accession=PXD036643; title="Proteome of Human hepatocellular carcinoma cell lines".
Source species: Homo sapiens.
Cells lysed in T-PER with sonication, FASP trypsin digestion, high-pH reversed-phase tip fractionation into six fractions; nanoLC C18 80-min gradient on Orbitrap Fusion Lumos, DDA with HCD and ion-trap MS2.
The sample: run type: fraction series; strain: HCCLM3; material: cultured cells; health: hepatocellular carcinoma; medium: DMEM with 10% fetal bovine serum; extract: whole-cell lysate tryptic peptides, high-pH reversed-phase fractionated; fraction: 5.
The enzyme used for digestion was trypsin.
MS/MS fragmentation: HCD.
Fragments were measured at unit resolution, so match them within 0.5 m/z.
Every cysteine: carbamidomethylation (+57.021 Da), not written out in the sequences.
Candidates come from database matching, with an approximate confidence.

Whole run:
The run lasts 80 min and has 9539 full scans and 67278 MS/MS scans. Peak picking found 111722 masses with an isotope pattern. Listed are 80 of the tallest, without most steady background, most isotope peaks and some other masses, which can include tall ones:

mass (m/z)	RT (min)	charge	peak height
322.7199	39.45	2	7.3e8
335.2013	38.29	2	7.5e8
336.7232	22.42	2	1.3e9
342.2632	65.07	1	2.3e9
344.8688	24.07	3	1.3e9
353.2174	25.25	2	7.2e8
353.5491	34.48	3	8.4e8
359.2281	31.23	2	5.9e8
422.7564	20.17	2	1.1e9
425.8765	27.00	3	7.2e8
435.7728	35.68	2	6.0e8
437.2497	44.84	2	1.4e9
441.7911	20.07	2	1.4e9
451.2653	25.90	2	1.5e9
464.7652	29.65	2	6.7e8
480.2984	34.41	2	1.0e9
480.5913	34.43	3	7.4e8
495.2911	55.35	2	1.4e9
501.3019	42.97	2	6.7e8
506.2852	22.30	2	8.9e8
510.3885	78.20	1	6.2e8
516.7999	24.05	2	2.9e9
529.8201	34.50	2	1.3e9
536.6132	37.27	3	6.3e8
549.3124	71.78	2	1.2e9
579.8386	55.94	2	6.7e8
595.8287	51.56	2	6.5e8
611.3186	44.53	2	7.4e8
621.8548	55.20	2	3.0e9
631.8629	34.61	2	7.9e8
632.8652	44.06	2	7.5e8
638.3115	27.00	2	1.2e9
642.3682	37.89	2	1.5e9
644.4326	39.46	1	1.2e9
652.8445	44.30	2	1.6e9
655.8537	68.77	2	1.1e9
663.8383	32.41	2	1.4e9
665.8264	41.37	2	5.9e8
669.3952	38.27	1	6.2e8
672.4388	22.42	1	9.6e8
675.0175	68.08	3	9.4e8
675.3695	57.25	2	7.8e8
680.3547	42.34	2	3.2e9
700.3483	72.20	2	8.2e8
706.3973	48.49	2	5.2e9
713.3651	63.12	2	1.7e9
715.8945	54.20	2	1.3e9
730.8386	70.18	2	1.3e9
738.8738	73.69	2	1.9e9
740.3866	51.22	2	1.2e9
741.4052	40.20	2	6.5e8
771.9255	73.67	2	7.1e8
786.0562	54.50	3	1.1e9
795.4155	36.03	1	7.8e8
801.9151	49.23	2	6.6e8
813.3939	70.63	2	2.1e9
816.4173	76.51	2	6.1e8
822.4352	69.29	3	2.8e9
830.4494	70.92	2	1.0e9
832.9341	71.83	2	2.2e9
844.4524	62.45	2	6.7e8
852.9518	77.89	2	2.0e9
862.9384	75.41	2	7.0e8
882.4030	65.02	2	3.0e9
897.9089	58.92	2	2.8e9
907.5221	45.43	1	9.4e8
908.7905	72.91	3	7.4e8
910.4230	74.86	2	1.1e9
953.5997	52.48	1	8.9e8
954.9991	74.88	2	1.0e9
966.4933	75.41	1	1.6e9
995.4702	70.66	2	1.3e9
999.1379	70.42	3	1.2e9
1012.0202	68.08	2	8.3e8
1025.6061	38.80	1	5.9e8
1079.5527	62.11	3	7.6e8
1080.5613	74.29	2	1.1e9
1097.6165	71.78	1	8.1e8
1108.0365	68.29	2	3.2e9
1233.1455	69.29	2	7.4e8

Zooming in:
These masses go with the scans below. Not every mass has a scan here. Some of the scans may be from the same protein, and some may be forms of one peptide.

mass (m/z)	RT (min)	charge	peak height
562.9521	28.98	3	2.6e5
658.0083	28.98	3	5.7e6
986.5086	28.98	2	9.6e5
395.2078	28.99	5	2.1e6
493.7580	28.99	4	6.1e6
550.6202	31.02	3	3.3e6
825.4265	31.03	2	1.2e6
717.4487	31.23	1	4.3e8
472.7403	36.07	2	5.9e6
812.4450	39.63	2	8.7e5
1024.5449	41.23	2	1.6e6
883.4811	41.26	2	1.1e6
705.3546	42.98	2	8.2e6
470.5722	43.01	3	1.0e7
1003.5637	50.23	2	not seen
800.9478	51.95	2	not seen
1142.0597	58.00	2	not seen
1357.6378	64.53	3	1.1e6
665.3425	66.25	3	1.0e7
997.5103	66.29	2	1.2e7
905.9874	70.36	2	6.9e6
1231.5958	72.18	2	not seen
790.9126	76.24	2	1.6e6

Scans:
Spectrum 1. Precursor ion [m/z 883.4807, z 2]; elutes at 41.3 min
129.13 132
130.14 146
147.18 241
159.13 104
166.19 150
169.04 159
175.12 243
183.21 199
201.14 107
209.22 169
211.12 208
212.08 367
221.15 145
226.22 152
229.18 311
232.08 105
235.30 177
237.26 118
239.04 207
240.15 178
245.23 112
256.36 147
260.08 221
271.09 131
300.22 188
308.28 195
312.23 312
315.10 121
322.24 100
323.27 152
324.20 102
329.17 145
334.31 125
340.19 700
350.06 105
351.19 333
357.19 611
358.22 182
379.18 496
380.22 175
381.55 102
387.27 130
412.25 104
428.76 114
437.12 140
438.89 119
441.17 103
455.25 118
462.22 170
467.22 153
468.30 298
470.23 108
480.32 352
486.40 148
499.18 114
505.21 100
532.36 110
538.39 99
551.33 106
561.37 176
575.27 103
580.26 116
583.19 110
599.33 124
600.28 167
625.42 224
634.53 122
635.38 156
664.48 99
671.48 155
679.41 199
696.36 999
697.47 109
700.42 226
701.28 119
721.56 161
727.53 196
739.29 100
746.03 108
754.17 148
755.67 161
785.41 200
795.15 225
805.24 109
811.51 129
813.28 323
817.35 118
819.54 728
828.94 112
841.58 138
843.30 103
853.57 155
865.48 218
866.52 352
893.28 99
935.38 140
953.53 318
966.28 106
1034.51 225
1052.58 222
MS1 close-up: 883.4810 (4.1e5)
What each peak is: 147.18 y1 | 260.08 y2 | 351.19 a4 | 357.19 y3 | 358.22 y3 M+1 | 379.18 b4 | 380.22 b4 M+1 | 462.22 b5-H2O | 467.22 y4-H2O | 480.32 b5 | 599.33 y5 | 625.42 b6-H2O | 696.36 y6 | 697.47 y6 M+1 | 700.42 b7 | 701.28 b7 M+1 | 813.28 b8 | 953.53 y9 | 1052.58 b11-H2O
Ranking: {"AAVHTYGIASVPNQPLK": 0.99}
Protein: Probable ATP-dependent RNA helicase DDX20 (DDX20, Q9UHI6)

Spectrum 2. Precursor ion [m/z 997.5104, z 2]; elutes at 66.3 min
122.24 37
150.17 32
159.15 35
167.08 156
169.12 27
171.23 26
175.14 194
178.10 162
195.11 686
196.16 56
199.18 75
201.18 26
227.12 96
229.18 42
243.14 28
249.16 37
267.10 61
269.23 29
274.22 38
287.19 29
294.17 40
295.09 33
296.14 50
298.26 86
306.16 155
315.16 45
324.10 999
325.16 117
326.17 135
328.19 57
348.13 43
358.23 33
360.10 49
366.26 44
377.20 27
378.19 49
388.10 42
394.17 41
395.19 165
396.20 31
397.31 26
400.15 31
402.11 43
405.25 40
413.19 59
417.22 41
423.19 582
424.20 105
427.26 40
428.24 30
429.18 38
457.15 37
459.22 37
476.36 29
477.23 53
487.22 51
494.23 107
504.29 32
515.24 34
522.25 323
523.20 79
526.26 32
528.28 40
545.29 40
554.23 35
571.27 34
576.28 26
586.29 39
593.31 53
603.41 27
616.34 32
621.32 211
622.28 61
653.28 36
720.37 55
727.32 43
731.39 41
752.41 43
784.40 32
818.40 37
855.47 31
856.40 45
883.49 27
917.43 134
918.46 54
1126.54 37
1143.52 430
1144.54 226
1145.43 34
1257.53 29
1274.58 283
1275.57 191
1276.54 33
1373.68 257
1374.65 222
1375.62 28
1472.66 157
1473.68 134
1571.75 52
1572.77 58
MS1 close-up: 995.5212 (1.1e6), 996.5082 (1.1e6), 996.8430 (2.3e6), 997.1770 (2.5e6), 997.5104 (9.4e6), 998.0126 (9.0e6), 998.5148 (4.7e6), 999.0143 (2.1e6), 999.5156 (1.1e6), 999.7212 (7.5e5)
What each peak is: 159.15 imm. W | 167.08 a2 | 175.14 y1 | 195.11 b2 | 287.19 y2-NH3 | 296.14 a3 | 306.16 b3-H2O | 324.10 b3 | 395.19 a4 | 400.15 y3-NH3 | 405.25 b4-H2O | 417.22 y3 | 423.19 b4 | 424.20 b4 M+1 | 494.23 a5 | 504.29 b5-H2O | 522.25 b5 | 523.20 b5 M+1 | 528.28 y4-NH3 | 545.29 y4 | 593.31 a6 | 603.41 b6-H2O | 621.32 b6 | 622.28 b6 M+1 | 720.37 b7 | 731.39 y5 | 818.40 y6 | 917.43 y7 | 918.46 y7 M+1 | 1126.54 y9-NH3 | 1143.52 y9 | 1144.54 y9 M+1 | 1257.53 y10-NH3 | 1274.58 y10 | 1275.57 y10 M+1 | 1373.68 y11 | 1374.65 y11 M+1 | 1472.66 y12 | 1473.68 y12 M+1 | 1571.75 y13 | 1572.77 y13 M+1
Ranking: {"GHEVVVVMPEVSWQLER": 0.99}
Protein: UDP-glucuronosyltransferase 1A10 (UGT1A10, Q9HAW8)

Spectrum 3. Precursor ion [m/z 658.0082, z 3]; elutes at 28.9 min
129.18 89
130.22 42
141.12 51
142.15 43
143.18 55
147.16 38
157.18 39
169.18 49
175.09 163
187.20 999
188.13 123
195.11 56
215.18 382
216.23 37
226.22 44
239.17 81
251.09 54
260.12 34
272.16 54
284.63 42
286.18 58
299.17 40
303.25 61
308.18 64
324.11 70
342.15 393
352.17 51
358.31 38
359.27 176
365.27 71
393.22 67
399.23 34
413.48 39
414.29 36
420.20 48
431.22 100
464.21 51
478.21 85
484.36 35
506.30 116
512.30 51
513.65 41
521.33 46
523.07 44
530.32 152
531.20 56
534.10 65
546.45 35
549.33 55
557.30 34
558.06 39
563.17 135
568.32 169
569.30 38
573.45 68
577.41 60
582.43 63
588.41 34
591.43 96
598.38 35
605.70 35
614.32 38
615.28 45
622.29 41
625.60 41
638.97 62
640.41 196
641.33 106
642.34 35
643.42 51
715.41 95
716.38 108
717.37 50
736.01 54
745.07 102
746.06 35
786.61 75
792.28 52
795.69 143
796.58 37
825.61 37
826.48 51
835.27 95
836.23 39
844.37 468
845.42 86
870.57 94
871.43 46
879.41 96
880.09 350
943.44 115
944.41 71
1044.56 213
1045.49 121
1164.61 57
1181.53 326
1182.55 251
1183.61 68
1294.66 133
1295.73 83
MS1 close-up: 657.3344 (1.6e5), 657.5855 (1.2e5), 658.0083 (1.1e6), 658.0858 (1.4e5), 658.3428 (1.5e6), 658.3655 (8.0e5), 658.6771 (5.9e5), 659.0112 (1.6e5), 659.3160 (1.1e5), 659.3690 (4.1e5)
What each peak is: 175.09 y1 | 187.20 a2 | 215.18 b2 | 303.25 y2 | 365.27 b4-H2O | 431.22 y3 | 478.21 y11+++ | 484.36 b5 | 506.30 b10-H2O++ | 563.17 y14+++ | 568.32 y4 | 569.30 y4 M+1 | 591.43 y9++ | 715.41 y5 | 716.38 y11++ | 745.07 y12++ | 795.69 y13++ | 844.37 y6 | 845.42 y6 M+1 | 870.57 y15-H2O++ | 879.41 y15++ | 943.44 y7 | 944.41 y7 M+1 | 1044.56 y8 | 1045.49 y8 M+1 | 1181.53 y9 | 1182.55 y9 M+1 | 1294.66 y10 | 1295.73 y10 M+1
Ranking: {"TIAPTGHLHTVEFHQQR": 0.99}
Protein: tRNA (adenine(58)-N(1))-methyltransferase catalytic subunit TRMT61A (TRMT61A, Q96FX7)

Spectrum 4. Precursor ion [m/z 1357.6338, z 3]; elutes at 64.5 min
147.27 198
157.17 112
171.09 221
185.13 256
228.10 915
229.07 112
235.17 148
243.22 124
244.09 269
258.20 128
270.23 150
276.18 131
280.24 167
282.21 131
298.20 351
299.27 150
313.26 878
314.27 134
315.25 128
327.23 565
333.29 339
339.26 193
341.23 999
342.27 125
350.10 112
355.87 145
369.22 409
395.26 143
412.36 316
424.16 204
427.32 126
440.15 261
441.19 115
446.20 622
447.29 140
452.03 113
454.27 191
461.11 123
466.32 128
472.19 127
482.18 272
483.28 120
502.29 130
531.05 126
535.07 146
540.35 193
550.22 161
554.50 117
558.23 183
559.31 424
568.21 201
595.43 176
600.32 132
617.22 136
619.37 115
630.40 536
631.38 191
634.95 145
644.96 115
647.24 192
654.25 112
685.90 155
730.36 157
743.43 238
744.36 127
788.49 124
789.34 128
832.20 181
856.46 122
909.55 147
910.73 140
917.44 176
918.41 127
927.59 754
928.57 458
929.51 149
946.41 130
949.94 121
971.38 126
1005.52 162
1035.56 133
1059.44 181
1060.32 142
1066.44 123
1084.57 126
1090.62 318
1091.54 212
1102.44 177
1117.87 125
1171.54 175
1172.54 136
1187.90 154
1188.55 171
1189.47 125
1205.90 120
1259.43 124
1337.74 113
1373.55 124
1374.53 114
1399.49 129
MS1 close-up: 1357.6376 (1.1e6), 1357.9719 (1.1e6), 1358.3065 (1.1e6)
What each peak is: 171.09 b2 | 228.10 b3 | 276.18 y2 | 333.29 y3 | 341.23 b4 | 446.20 y4 | 447.29 y4 M+1 | 540.35 a6 | 559.31 y5 | 630.40 y6 | 631.38 y6 M+1 | 743.43 y7 | 744.36 y7 M+1 | 909.55 y9-H2O | 917.44 b9 | 918.41 b9 M+1 | 927.59 y9 | 928.57 y9 M+1 | 1035.56 b19++ | 1084.57 b11-H2O | 1090.62 y10 | 1091.54 y10 M+1 | 1188.55 y11-NH3 | 1189.47 y11-NH3 M+1
Ranking: {"LGGLVQPHDGQCHLNEANEYTASNQMDYPSLALLGEK selected as M+1": 0.60, "LGGLVQPHDGQCHLNEAN[Deamidated]EYTASNQMDYPSLALLGEK": 0.10, "LGGLVQPHDGQCHLN[Deamidated]EANEYTASNQMDYPSLALLGEK": 0.10, "LGGLVQPHDGQCHLNEANEYTASN[Deamidated]QMDYPSLALLGEK": 0.05, "other": 0.15}
Protein: Integrin beta-5 (ITGB5, P18084)

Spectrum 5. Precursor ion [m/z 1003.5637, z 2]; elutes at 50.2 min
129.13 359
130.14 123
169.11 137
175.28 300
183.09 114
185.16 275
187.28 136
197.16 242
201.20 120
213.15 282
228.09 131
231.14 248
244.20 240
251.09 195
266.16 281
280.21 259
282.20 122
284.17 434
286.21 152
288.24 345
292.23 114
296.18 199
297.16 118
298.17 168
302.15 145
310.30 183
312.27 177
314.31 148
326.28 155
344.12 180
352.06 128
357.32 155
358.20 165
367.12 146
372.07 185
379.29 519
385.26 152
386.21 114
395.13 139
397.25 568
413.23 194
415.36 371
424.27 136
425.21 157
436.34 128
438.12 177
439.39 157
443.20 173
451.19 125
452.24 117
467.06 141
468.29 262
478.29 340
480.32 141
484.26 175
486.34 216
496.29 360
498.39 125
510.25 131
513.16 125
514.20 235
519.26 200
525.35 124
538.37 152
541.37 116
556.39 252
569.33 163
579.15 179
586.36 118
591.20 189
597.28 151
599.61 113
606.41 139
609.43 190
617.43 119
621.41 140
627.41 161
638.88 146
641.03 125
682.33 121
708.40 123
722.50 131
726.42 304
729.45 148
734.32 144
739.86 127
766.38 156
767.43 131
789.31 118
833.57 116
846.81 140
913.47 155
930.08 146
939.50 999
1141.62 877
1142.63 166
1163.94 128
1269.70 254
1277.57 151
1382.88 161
What each peak is: 169.11 a2 | 175.28 y1 | 197.16 b2 | 282.20 a3 | 288.24 y2 | 292.23 b3-H2O | 310.30 b3 | 379.29 b4-H2O | 385.26 y3-H2O | 397.25 b4 | 468.29 a5 | 478.29 b5-H2O | 496.29 b5 | 606.41 b6-H2O | 729.45 y6 | 1141.62 y10 | 1142.63 y10 M+1 | 1269.70 y11 | 1382.88 y12
Ranking: {"VPLSVQLKPEVSPTQDIR": 0.99}
Protein: RanBP-type and C3HC4-type zinc finger-containing protein 1 (RBCK1, Q9BYM8)

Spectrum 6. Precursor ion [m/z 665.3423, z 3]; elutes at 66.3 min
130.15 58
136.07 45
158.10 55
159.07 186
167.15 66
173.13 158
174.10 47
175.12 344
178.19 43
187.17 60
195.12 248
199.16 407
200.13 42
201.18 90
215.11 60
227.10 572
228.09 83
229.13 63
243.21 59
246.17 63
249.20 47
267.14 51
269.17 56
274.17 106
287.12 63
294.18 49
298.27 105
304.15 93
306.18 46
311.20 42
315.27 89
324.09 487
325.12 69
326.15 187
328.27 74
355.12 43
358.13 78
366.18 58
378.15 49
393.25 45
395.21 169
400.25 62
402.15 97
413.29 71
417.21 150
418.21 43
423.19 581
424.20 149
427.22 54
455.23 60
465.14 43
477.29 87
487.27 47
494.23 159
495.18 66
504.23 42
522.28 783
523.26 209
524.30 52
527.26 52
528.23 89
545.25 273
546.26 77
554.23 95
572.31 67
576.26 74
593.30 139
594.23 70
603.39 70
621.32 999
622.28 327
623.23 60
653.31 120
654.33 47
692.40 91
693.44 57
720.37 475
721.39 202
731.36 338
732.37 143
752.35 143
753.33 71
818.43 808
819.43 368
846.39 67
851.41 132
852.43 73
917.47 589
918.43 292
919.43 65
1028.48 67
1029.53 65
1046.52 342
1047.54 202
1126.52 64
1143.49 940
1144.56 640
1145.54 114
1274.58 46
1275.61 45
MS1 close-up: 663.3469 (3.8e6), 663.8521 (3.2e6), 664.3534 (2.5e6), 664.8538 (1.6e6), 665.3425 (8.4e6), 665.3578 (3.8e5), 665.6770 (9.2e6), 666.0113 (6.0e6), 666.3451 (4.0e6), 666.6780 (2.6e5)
The same neutral mass as scan 2, in a different charge state and at about the same time. Recurring here: that scan's y1, y3, y4, y5, y6, y7, y9 and y10.
What each peak is: 158.10 y1-NH3 | 159.07 imm. W | 167.15 a2 | 175.12 y1 | 195.12 b2 | 287.12 y2-NH3 | 304.15 y2 | 306.18 b3-H2O | 311.20 b6++ | 324.09 b3 | 366.18 y5++ | 395.21 a4 | 400.25 y3-NH3 | 417.21 y3 | 418.21 y3 M+1 | 423.19 b4 | 424.20 b4 M+1 | 494.23 a5 | 504.23 b5-H2O | 522.28 b5 | 523.26 b5 M+1 | 527.26 y4-H2O | 528.23 y4-NH3 | 545.25 y4 | 546.26 y4 M+1 | 572.31 y9++ | 593.30 a6 | 603.39 b6-H2O | 621.32 b6 | 622.28 b6 M+1 | 692.40 a7 | 720.37 b7 | 721.39 b7 M+1 | 731.36 y5 | 732.37 y5 M+1 | 818.43 y6 | 819.43 y6 M+1 | 851.41 b8 | 852.43 b8 M+1 | 917.47 y7 | 918.43 y7 M+1 | 1028.48 y8-H2O | 1046.52 y8 | 1047.54 y8 M+1 | 1126.52 y9-NH3 | 1143.49 y9 | 1144.56 y9 M+1 | 1274.58 y10 | 1275.61 y10 M+1
Ranking: {"GHEVVVVMPEVSWQLER": 0.99}
Protein: UDP-glucuronosyltransferase 1A10 (UGT1A10, Q9HAW8)

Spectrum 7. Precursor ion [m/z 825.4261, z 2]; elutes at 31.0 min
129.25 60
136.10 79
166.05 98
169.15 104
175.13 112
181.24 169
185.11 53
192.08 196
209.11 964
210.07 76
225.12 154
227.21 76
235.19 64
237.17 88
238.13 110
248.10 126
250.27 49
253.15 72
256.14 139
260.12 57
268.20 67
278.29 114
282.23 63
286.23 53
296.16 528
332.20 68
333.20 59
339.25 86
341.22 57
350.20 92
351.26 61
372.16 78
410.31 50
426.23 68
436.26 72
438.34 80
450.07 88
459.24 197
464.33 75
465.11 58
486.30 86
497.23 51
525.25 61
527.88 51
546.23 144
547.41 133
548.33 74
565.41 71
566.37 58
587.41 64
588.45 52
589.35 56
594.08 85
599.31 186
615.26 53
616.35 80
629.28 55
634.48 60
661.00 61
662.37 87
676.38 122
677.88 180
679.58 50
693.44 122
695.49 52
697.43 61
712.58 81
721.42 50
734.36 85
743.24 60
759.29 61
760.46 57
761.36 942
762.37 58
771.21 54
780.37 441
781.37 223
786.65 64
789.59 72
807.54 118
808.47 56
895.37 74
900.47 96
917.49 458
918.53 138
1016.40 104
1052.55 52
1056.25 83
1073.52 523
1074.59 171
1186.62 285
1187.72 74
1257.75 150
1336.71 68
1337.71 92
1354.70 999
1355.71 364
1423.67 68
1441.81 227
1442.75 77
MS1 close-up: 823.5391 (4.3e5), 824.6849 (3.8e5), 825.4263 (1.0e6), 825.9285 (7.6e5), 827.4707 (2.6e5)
What each peak is: 175.13 y1 | 181.24 a2 | 192.08 b2-NH3 | 209.11 b2 | 268.20 a3 | 286.23 y2-NH3 | 296.16 b3 | 436.26 a5 | 459.24 y4 | 464.33 b5 | 546.23 y5 | 594.08 y11++ | 616.35 b7-H2O | 634.48 b7 | 676.38 y6-NH3 | 677.88 y13++ | 693.44 y6 | 712.58 y14-H2O++ | 721.42 y14++ | 780.37 y7 | 781.37 y7 M+1 | 900.47 y8-NH3 | 917.49 y8 | 918.53 y8 M+1 | 1016.40 y9 | 1073.52 y10 | 1074.59 y10 M+1 | 1186.62 y11 | 1187.72 y11 M+1 | 1257.75 y12 | 1336.71 y13-H2O | 1337.71 y13-NH3 | 1354.70 y13 | 1355.71 y13 M+1 | 1423.67 y14-H2O | 1441.81 y14 | 1442.75 y14 M+1
Ranking: {"AHSPALGVHSFSGVQR": 0.99}
Protein: Anaphase-promoting complex subunit 1 (ANAPC1, Q9H1A4)

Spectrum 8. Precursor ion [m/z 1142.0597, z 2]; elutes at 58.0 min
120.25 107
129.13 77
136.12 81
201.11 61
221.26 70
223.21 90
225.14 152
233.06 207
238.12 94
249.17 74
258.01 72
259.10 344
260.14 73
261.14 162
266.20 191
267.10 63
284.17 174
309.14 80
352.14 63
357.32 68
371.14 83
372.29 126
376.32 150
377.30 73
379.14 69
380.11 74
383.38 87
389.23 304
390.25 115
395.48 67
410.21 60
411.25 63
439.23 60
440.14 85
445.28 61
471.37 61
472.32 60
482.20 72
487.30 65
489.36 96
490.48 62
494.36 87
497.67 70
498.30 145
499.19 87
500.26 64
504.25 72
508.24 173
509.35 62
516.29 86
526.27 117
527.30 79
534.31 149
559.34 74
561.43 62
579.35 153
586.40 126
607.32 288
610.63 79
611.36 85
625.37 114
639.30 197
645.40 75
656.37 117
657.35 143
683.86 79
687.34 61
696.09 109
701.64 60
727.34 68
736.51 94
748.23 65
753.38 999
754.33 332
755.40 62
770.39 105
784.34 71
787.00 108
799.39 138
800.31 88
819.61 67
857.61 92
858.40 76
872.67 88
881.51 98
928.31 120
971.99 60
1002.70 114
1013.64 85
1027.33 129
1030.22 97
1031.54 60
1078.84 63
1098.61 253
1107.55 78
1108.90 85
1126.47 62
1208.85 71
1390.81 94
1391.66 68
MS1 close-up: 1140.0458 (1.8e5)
What each peak is: 120.25 imm. F | 129.13 y1-H2O | 136.12 imm. Y | 249.17 a2 | 259.10 b2-H2O | 266.20 y2-H2O | 284.17 y2 | 371.14 y3 | 372.29 b3-H2O | 487.30 b4-H2O | 516.29 y4-H2O | 534.31 y4 | 645.40 y5-NH3 | 696.09 y11++ | 799.39 y6 | 800.31 y6 M+1 | 928.31 y7 | 1027.33 y8 | 1030.22 b8 | 1126.47 b9-NH3 | 1390.81 y11 | 1391.66 y11 M+1
Ranking: {"[Acetyl]-SFIDPYQHIIVEHQYSHK": 0.99}
Protein: Cytosolic phospholipase A2 (PLA2G4A, P47712)

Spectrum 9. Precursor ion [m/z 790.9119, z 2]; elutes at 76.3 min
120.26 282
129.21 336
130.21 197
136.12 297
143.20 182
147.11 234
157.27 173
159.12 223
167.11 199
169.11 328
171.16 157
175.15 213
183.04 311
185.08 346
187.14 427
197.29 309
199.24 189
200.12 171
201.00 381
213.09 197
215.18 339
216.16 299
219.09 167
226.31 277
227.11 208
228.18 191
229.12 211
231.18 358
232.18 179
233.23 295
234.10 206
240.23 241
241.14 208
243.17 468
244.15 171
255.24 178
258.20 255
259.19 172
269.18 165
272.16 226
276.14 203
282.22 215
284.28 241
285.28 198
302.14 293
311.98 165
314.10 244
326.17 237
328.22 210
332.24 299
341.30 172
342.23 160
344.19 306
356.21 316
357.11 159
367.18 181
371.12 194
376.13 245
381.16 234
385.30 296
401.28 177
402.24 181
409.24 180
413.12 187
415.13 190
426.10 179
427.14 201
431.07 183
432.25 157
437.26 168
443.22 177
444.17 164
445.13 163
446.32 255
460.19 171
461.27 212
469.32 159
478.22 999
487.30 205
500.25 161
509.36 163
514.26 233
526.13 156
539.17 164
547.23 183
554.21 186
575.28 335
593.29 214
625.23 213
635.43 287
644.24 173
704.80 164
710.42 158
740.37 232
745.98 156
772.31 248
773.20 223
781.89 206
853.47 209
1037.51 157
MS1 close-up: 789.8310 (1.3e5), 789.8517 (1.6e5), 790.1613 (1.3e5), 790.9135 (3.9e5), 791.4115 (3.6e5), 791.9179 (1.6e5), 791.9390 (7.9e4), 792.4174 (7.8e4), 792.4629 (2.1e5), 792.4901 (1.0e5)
What each peak is: 120.26 imm. F | 129.21 y1-H2O | 147.11 y1 | 187.14 a2 | 215.18 b2 | 326.17 b3-H2O | 344.19 b3 | 381.16 y3 | 415.13 b4 | 478.22 y4 | 593.29 y5 | 710.42 b7-H2O | 740.37 y6 | 781.89 precursor-H2O++ | 853.47 y7 | 1037.51 y9
Ranking: {"LTEAELALFDPFSK": 0.99}
Protein: Sorting nexin-15 (SNX15, Q9NRS6)

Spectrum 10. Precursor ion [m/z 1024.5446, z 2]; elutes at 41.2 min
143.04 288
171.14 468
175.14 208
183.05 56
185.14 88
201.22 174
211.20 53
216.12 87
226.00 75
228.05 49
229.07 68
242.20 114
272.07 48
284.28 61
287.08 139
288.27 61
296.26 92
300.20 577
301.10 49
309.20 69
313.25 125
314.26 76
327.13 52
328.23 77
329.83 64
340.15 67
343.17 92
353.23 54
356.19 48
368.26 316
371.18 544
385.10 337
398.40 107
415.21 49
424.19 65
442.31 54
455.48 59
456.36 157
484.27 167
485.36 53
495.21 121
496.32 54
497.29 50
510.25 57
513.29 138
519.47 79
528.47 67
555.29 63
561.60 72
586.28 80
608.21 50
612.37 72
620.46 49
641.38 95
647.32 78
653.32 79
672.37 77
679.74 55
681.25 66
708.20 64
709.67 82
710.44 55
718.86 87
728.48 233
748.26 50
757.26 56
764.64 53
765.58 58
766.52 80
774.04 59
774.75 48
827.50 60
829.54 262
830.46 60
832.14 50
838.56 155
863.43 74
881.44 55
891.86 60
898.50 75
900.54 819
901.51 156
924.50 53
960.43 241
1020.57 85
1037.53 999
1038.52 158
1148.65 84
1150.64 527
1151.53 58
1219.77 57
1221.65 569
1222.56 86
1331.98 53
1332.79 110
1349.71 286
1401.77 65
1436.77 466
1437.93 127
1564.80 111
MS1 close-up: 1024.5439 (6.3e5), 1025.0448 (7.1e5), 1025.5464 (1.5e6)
What each peak is: 143.04 a2 | 171.14 b2 | 175.14 y1 | 272.07 a3 | 300.20 b3 | 343.17 a4 | 353.23 b4-H2O | 368.26 y3-NH3 | 371.18 b4 | 385.10 y3 | 456.36 a5 | 484.27 b5 | 485.36 b5 M+1 | 495.21 y4-H2O | 513.29 y4 | 519.47 y9++ | 612.37 b6 | 641.38 y5 | 718.86 y13++ | 728.48 y6 | 827.50 b8 | 829.54 y7 | 830.46 y7 M+1 | 881.44 b9-NH3 | 898.50 b9 | 900.54 y8 | 901.51 y8 M+1 | 1020.57 y9-NH3 | 1037.53 y9 | 1038.52 y9 M+1 | 1148.65 b11 | 1150.64 y10 | 1151.53 y10 M+1 | 1219.77 b12 | 1221.65 y11 | 1222.56 y11 M+1 | 1332.79 y12-NH3 | 1349.71 y12 | 1436.77 y13 | 1437.93 y13 M+1 | 1564.80 y14
Ranking: {"AVEALQSQALHATSQQPLR": 0.99}
Protein: Septin-8 (SEPTIN8, Q92599)

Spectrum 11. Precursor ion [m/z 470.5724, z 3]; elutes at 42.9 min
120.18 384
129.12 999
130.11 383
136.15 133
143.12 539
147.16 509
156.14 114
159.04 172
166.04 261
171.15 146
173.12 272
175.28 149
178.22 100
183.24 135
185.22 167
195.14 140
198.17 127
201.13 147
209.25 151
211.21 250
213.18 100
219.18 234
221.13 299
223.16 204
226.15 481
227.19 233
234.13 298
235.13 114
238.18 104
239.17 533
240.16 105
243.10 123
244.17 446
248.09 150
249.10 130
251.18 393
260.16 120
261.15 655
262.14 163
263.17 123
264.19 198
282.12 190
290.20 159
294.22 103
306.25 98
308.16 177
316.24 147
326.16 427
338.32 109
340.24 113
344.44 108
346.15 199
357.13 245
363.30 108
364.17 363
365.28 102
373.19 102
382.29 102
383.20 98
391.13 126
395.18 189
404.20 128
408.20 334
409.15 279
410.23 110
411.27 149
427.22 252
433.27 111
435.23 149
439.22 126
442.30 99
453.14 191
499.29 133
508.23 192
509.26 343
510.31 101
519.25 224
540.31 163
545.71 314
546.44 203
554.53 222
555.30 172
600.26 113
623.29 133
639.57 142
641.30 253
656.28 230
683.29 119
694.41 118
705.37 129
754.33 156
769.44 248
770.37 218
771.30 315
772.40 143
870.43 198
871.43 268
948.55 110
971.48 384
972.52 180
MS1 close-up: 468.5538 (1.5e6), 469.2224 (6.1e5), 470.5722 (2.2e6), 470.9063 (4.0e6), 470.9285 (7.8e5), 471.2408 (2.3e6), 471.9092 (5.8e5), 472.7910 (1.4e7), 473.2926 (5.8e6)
What each peak is: 120.18 imm. F | 129.12 y1-H2O | 147.16 y1 | 173.12 a2 | 201.13 b2 | 243.10 y2-H2O | 244.17 y2-NH3 | 261.15 y2 | 408.20 y3 | 439.22 b4 | 509.26 y4 | 510.31 y4 M+1 | 540.31 b5 | 656.28 y5 | 754.33 b7 | 771.30 y6 | 772.40 y6 M+1 | 870.43 y7 | 971.48 y8 | 972.52 y8 M+1
Ranking: {"ISTHTVDFTFNK": 0.99}
Protein: Integrin beta-5 (ITGB5, P18084)

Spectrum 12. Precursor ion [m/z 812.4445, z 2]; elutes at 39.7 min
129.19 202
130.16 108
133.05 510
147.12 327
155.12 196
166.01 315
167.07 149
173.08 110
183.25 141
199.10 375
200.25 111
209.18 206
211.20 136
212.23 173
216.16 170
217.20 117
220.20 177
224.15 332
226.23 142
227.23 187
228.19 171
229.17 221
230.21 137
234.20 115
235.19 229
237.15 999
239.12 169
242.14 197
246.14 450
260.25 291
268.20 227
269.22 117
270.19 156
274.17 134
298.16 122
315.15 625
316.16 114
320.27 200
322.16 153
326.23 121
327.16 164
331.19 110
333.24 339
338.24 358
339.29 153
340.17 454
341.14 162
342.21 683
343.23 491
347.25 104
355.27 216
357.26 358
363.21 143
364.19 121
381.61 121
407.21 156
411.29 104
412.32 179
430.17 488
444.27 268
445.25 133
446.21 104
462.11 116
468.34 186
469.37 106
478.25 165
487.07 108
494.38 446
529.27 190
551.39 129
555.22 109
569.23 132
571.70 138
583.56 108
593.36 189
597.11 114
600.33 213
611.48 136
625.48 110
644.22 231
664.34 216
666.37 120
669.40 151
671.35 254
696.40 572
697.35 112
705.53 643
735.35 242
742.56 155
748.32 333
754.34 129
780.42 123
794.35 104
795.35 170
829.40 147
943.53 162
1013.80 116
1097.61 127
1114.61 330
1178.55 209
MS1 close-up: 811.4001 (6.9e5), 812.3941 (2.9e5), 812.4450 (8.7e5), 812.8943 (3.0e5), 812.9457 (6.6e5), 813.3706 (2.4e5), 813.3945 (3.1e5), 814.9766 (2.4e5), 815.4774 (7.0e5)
Relative to scan 1, the neutral mass is about 142.07 Da lighter. The peaks in common include scan 1's y1, y2, y3 and y6. Moved by the same mass: scan 1's b4 to 237.15 (b2 here), b5 to 338.24 (b3 here), b8 to 671.35 (b6 here).
What each peak is: 147.12 y1 | 209.18 a2 | 237.15 b2 | 260.25 y2 | 320.27 b3-H2O | 338.24 b3 | 357.26 y3 | 671.35 b6 | 696.40 y6 | 697.35 y6 M+1 | 795.35 y7 | 829.40 b8
Ranking: {"VHTYGIASVPNQPLK": 0.99}
Protein: Probable ATP-dependent RNA helicase DDX20 (DDX20, Q9UHI6)

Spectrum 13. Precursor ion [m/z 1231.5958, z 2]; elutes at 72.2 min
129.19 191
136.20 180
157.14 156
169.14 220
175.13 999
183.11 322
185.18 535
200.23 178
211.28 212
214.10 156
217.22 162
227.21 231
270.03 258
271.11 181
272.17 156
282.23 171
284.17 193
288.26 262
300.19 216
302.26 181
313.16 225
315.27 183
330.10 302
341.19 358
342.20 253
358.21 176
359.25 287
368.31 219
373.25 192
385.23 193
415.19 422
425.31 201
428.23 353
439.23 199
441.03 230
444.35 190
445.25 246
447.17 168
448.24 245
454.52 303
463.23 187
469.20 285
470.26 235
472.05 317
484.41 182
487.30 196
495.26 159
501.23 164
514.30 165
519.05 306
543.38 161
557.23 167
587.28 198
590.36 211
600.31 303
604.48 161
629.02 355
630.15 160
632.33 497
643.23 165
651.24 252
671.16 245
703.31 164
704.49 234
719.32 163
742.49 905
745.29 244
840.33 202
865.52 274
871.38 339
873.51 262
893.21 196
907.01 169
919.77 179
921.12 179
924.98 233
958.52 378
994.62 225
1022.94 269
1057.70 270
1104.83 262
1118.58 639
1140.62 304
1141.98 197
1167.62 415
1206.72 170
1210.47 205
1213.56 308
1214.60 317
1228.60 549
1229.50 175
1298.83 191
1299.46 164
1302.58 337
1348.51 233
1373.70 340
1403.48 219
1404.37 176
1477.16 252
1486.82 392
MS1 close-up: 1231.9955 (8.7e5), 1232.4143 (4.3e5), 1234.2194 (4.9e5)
What each peak is: none
Ranking: unidentified

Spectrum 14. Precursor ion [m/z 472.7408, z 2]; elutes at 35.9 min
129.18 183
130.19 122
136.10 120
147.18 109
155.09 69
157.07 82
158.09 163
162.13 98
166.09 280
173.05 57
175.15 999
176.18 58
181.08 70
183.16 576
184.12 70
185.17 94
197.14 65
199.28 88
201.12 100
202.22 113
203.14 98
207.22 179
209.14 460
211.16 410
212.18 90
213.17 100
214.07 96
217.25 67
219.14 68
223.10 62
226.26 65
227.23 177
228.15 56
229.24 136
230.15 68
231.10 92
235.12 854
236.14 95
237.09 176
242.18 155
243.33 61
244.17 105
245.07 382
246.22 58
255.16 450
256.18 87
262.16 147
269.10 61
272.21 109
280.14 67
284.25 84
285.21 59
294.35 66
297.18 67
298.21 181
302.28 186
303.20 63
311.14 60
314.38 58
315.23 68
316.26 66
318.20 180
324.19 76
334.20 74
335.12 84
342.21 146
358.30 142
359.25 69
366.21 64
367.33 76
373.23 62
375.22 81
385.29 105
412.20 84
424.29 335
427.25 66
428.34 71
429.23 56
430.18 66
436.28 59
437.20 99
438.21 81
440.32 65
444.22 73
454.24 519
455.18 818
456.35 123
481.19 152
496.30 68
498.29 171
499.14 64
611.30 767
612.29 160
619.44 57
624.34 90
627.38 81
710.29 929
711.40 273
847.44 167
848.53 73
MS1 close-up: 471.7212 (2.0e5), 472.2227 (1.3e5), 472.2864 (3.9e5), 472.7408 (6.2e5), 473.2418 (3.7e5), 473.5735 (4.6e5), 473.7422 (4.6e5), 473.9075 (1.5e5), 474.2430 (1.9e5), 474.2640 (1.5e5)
What each peak is: 136.10 imm. Y | 157.07 y1-H2O | 158.09 y1-NH3 | 175.15 y1 | 207.22 a2 | 235.12 b2 | 334.20 b3 | 335.12 y2 | 424.29 y6++ | 481.19 y3-NH3 | 498.29 y3 | 499.14 y3 M+1 | 611.30 y4 | 612.29 y4 M+1 | 710.29 y5 | 711.40 y5 M+1 | 847.44 y6 | 848.53 y6 M+1
Ranking: {"PHVIYCR": 0.99}
Protein: Mothers against decapentaplegic homolog 3 (SMAD3, P84022) (or a close relative)

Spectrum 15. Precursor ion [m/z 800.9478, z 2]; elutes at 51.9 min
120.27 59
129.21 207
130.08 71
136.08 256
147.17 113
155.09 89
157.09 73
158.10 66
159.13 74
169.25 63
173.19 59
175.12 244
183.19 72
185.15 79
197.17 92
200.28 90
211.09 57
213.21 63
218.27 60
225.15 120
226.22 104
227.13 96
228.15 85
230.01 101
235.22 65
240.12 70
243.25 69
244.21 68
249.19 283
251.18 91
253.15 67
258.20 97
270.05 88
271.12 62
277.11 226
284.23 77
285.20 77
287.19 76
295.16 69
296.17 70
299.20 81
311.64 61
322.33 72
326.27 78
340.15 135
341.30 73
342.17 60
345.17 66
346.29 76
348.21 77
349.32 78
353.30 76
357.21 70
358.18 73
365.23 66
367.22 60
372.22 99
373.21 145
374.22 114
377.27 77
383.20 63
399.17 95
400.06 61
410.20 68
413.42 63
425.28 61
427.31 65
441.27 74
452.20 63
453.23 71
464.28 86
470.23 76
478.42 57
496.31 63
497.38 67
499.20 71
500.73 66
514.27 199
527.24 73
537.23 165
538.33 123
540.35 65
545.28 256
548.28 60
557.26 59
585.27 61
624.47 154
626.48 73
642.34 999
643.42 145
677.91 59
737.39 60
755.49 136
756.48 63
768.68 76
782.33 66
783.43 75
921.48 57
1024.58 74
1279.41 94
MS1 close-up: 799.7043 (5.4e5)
What each peak is: 147.17 y1 | 249.19 a2 | 258.20 y2-H2O | 277.11 b2 | 348.21 b3 | 377.27 y3 | 527.24 y5-H2O | 545.28 y5 | 642.34 y6 | 643.42 y6 M+1 | 737.39 y7-H2O | 755.49 y7 | 756.48 y7 M+1 | 1024.58 y10
Ranking: {"YLATQGIVIPPATEK": 0.99}
Protein: Uncharacterized protein C3orf38 (C3orf38, Q5JPI3)

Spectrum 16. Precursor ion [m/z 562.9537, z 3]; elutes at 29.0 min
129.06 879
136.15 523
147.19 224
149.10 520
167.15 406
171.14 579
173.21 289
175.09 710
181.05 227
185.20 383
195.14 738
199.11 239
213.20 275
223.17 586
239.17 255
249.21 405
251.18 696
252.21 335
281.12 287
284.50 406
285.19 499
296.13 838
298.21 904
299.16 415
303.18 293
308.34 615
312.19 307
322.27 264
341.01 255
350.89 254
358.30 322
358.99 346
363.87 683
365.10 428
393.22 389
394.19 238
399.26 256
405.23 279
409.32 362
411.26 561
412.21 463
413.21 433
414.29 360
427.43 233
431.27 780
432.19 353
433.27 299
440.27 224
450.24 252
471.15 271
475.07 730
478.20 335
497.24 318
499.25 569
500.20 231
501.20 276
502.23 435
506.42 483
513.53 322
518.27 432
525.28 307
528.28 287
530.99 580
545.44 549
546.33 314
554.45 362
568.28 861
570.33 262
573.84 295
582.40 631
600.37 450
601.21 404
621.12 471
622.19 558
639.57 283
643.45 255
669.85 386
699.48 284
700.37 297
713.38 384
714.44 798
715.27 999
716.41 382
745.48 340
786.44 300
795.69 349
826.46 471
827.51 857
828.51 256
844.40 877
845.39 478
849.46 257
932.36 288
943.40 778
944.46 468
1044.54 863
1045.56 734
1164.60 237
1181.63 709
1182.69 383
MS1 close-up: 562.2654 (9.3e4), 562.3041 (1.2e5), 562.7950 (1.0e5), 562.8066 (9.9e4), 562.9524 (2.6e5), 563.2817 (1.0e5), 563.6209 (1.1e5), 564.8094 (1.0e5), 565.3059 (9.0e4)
Compared with scan 3, this peptide measures about 285.16 Da lighter. The two peak together, so the shorter may have broken off the longer in the ion source. The peaks in common include scan 3's y3, y4, y5, y6, y7, y8, y9 and y13++. Moved by the same mass: scan 3's b5 to 199.11 (b2 here).
What each peak is: 171.14 a2 | 175.09 y1 | 181.05 b2-H2O | 199.11 b2 | 303.18 y2 | 322.27 b6++ | 393.22 b4 | 431.27 y3 | 568.28 y4 | 643.45 b6 | 715.27 y5 | 786.44 y13-H2O++ | 795.69 y13++ | 844.40 y6 | 845.39 y6 M+1 | 943.40 y7 | 944.46 y7 M+1 | 1044.54 y8 | 1181.63 y9 | 1182.69 y9 M+1
Ranking: {"PTGHLHTVEFHQQR": 0.99}
Protein: tRNA (adenine(58)-N(1))-methyltransferase catalytic subunit TRMT61A (TRMT61A, Q96FX7)

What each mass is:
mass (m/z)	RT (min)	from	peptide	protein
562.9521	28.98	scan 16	PTGHLHTVEFHQQR	TRMT61A
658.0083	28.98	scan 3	TIAPTGHLHTVEFHQQR	TRMT61A
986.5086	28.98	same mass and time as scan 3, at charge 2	TIAPTGHLHTVEFHQQR	TRMT61A
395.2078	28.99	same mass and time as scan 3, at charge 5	TIAPTGHLHTVEFHQQR	TRMT61A
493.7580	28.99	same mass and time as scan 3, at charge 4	TIAPTGHLHTVEFHQQR	TRMT61A
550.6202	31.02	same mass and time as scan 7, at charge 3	AHSPALGVHSFSGVQR	ANAPC1
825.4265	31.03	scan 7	AHSPALGVHSFSGVQR	ANAPC1
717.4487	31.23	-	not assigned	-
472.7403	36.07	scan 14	PHVIYCR	SMAD3 (or a close relative)
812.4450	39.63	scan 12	VHTYGIASVPNQPLK	DDX20
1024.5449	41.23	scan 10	AVEALQSQALHATSQQPLR	SEPTIN8
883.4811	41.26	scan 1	AAVHTYGIASVPNQPLK	DDX20
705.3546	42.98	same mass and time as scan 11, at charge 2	ISTHTVDFTFNK	ITGB5
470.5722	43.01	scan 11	ISTHTVDFTFNK	ITGB5
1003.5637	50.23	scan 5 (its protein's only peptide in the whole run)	VPLSVQLKPEVSPTQDIR	RBCK1 (rests on one peptide)
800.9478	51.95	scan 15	YLATQGIVIPPATEK	C3orf38
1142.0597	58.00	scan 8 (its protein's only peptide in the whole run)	[Acetyl]-SFIDPYQHIIVEHQYSHK	PLA2G4A (rests on one peptide)
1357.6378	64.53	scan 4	LGGLVQPHDGQCHLNEANEYTASNQMDYPSLALLGEK selected as M+1 (modification uncertain)	ITGB5
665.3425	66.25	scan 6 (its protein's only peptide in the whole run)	GHEVVVVMPEVSWQLER	UGT1A10 (rests on one peptide)
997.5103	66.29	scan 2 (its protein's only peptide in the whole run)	GHEVVVVMPEVSWQLER	UGT1A10 (rests on one peptide)
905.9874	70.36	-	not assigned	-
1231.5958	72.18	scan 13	not assigned	-
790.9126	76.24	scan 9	LTEAELALFDPFSK	SNX15

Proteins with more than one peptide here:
- Scans 1 and 12: 2 peptides of Probable ATP-dependent RNA helicase DDX20 (DDX20, Q9UHI6). These scans cover residues 457-473 of its 824 residues.
- Scans 3 and 16: 2 peptides of tRNA (adenine(58)-N(1))-methyltransferase catalytic subunit TRMT61A (TRMT61A, Q96FX7). These scans cover residues 124-140 of its 289 residues.
- Scans 4 and 11: 2 peptides of Integrin beta-5 (ITGB5, P18084). These scans cover residues 289-325 and 778-789 of its 799 residues.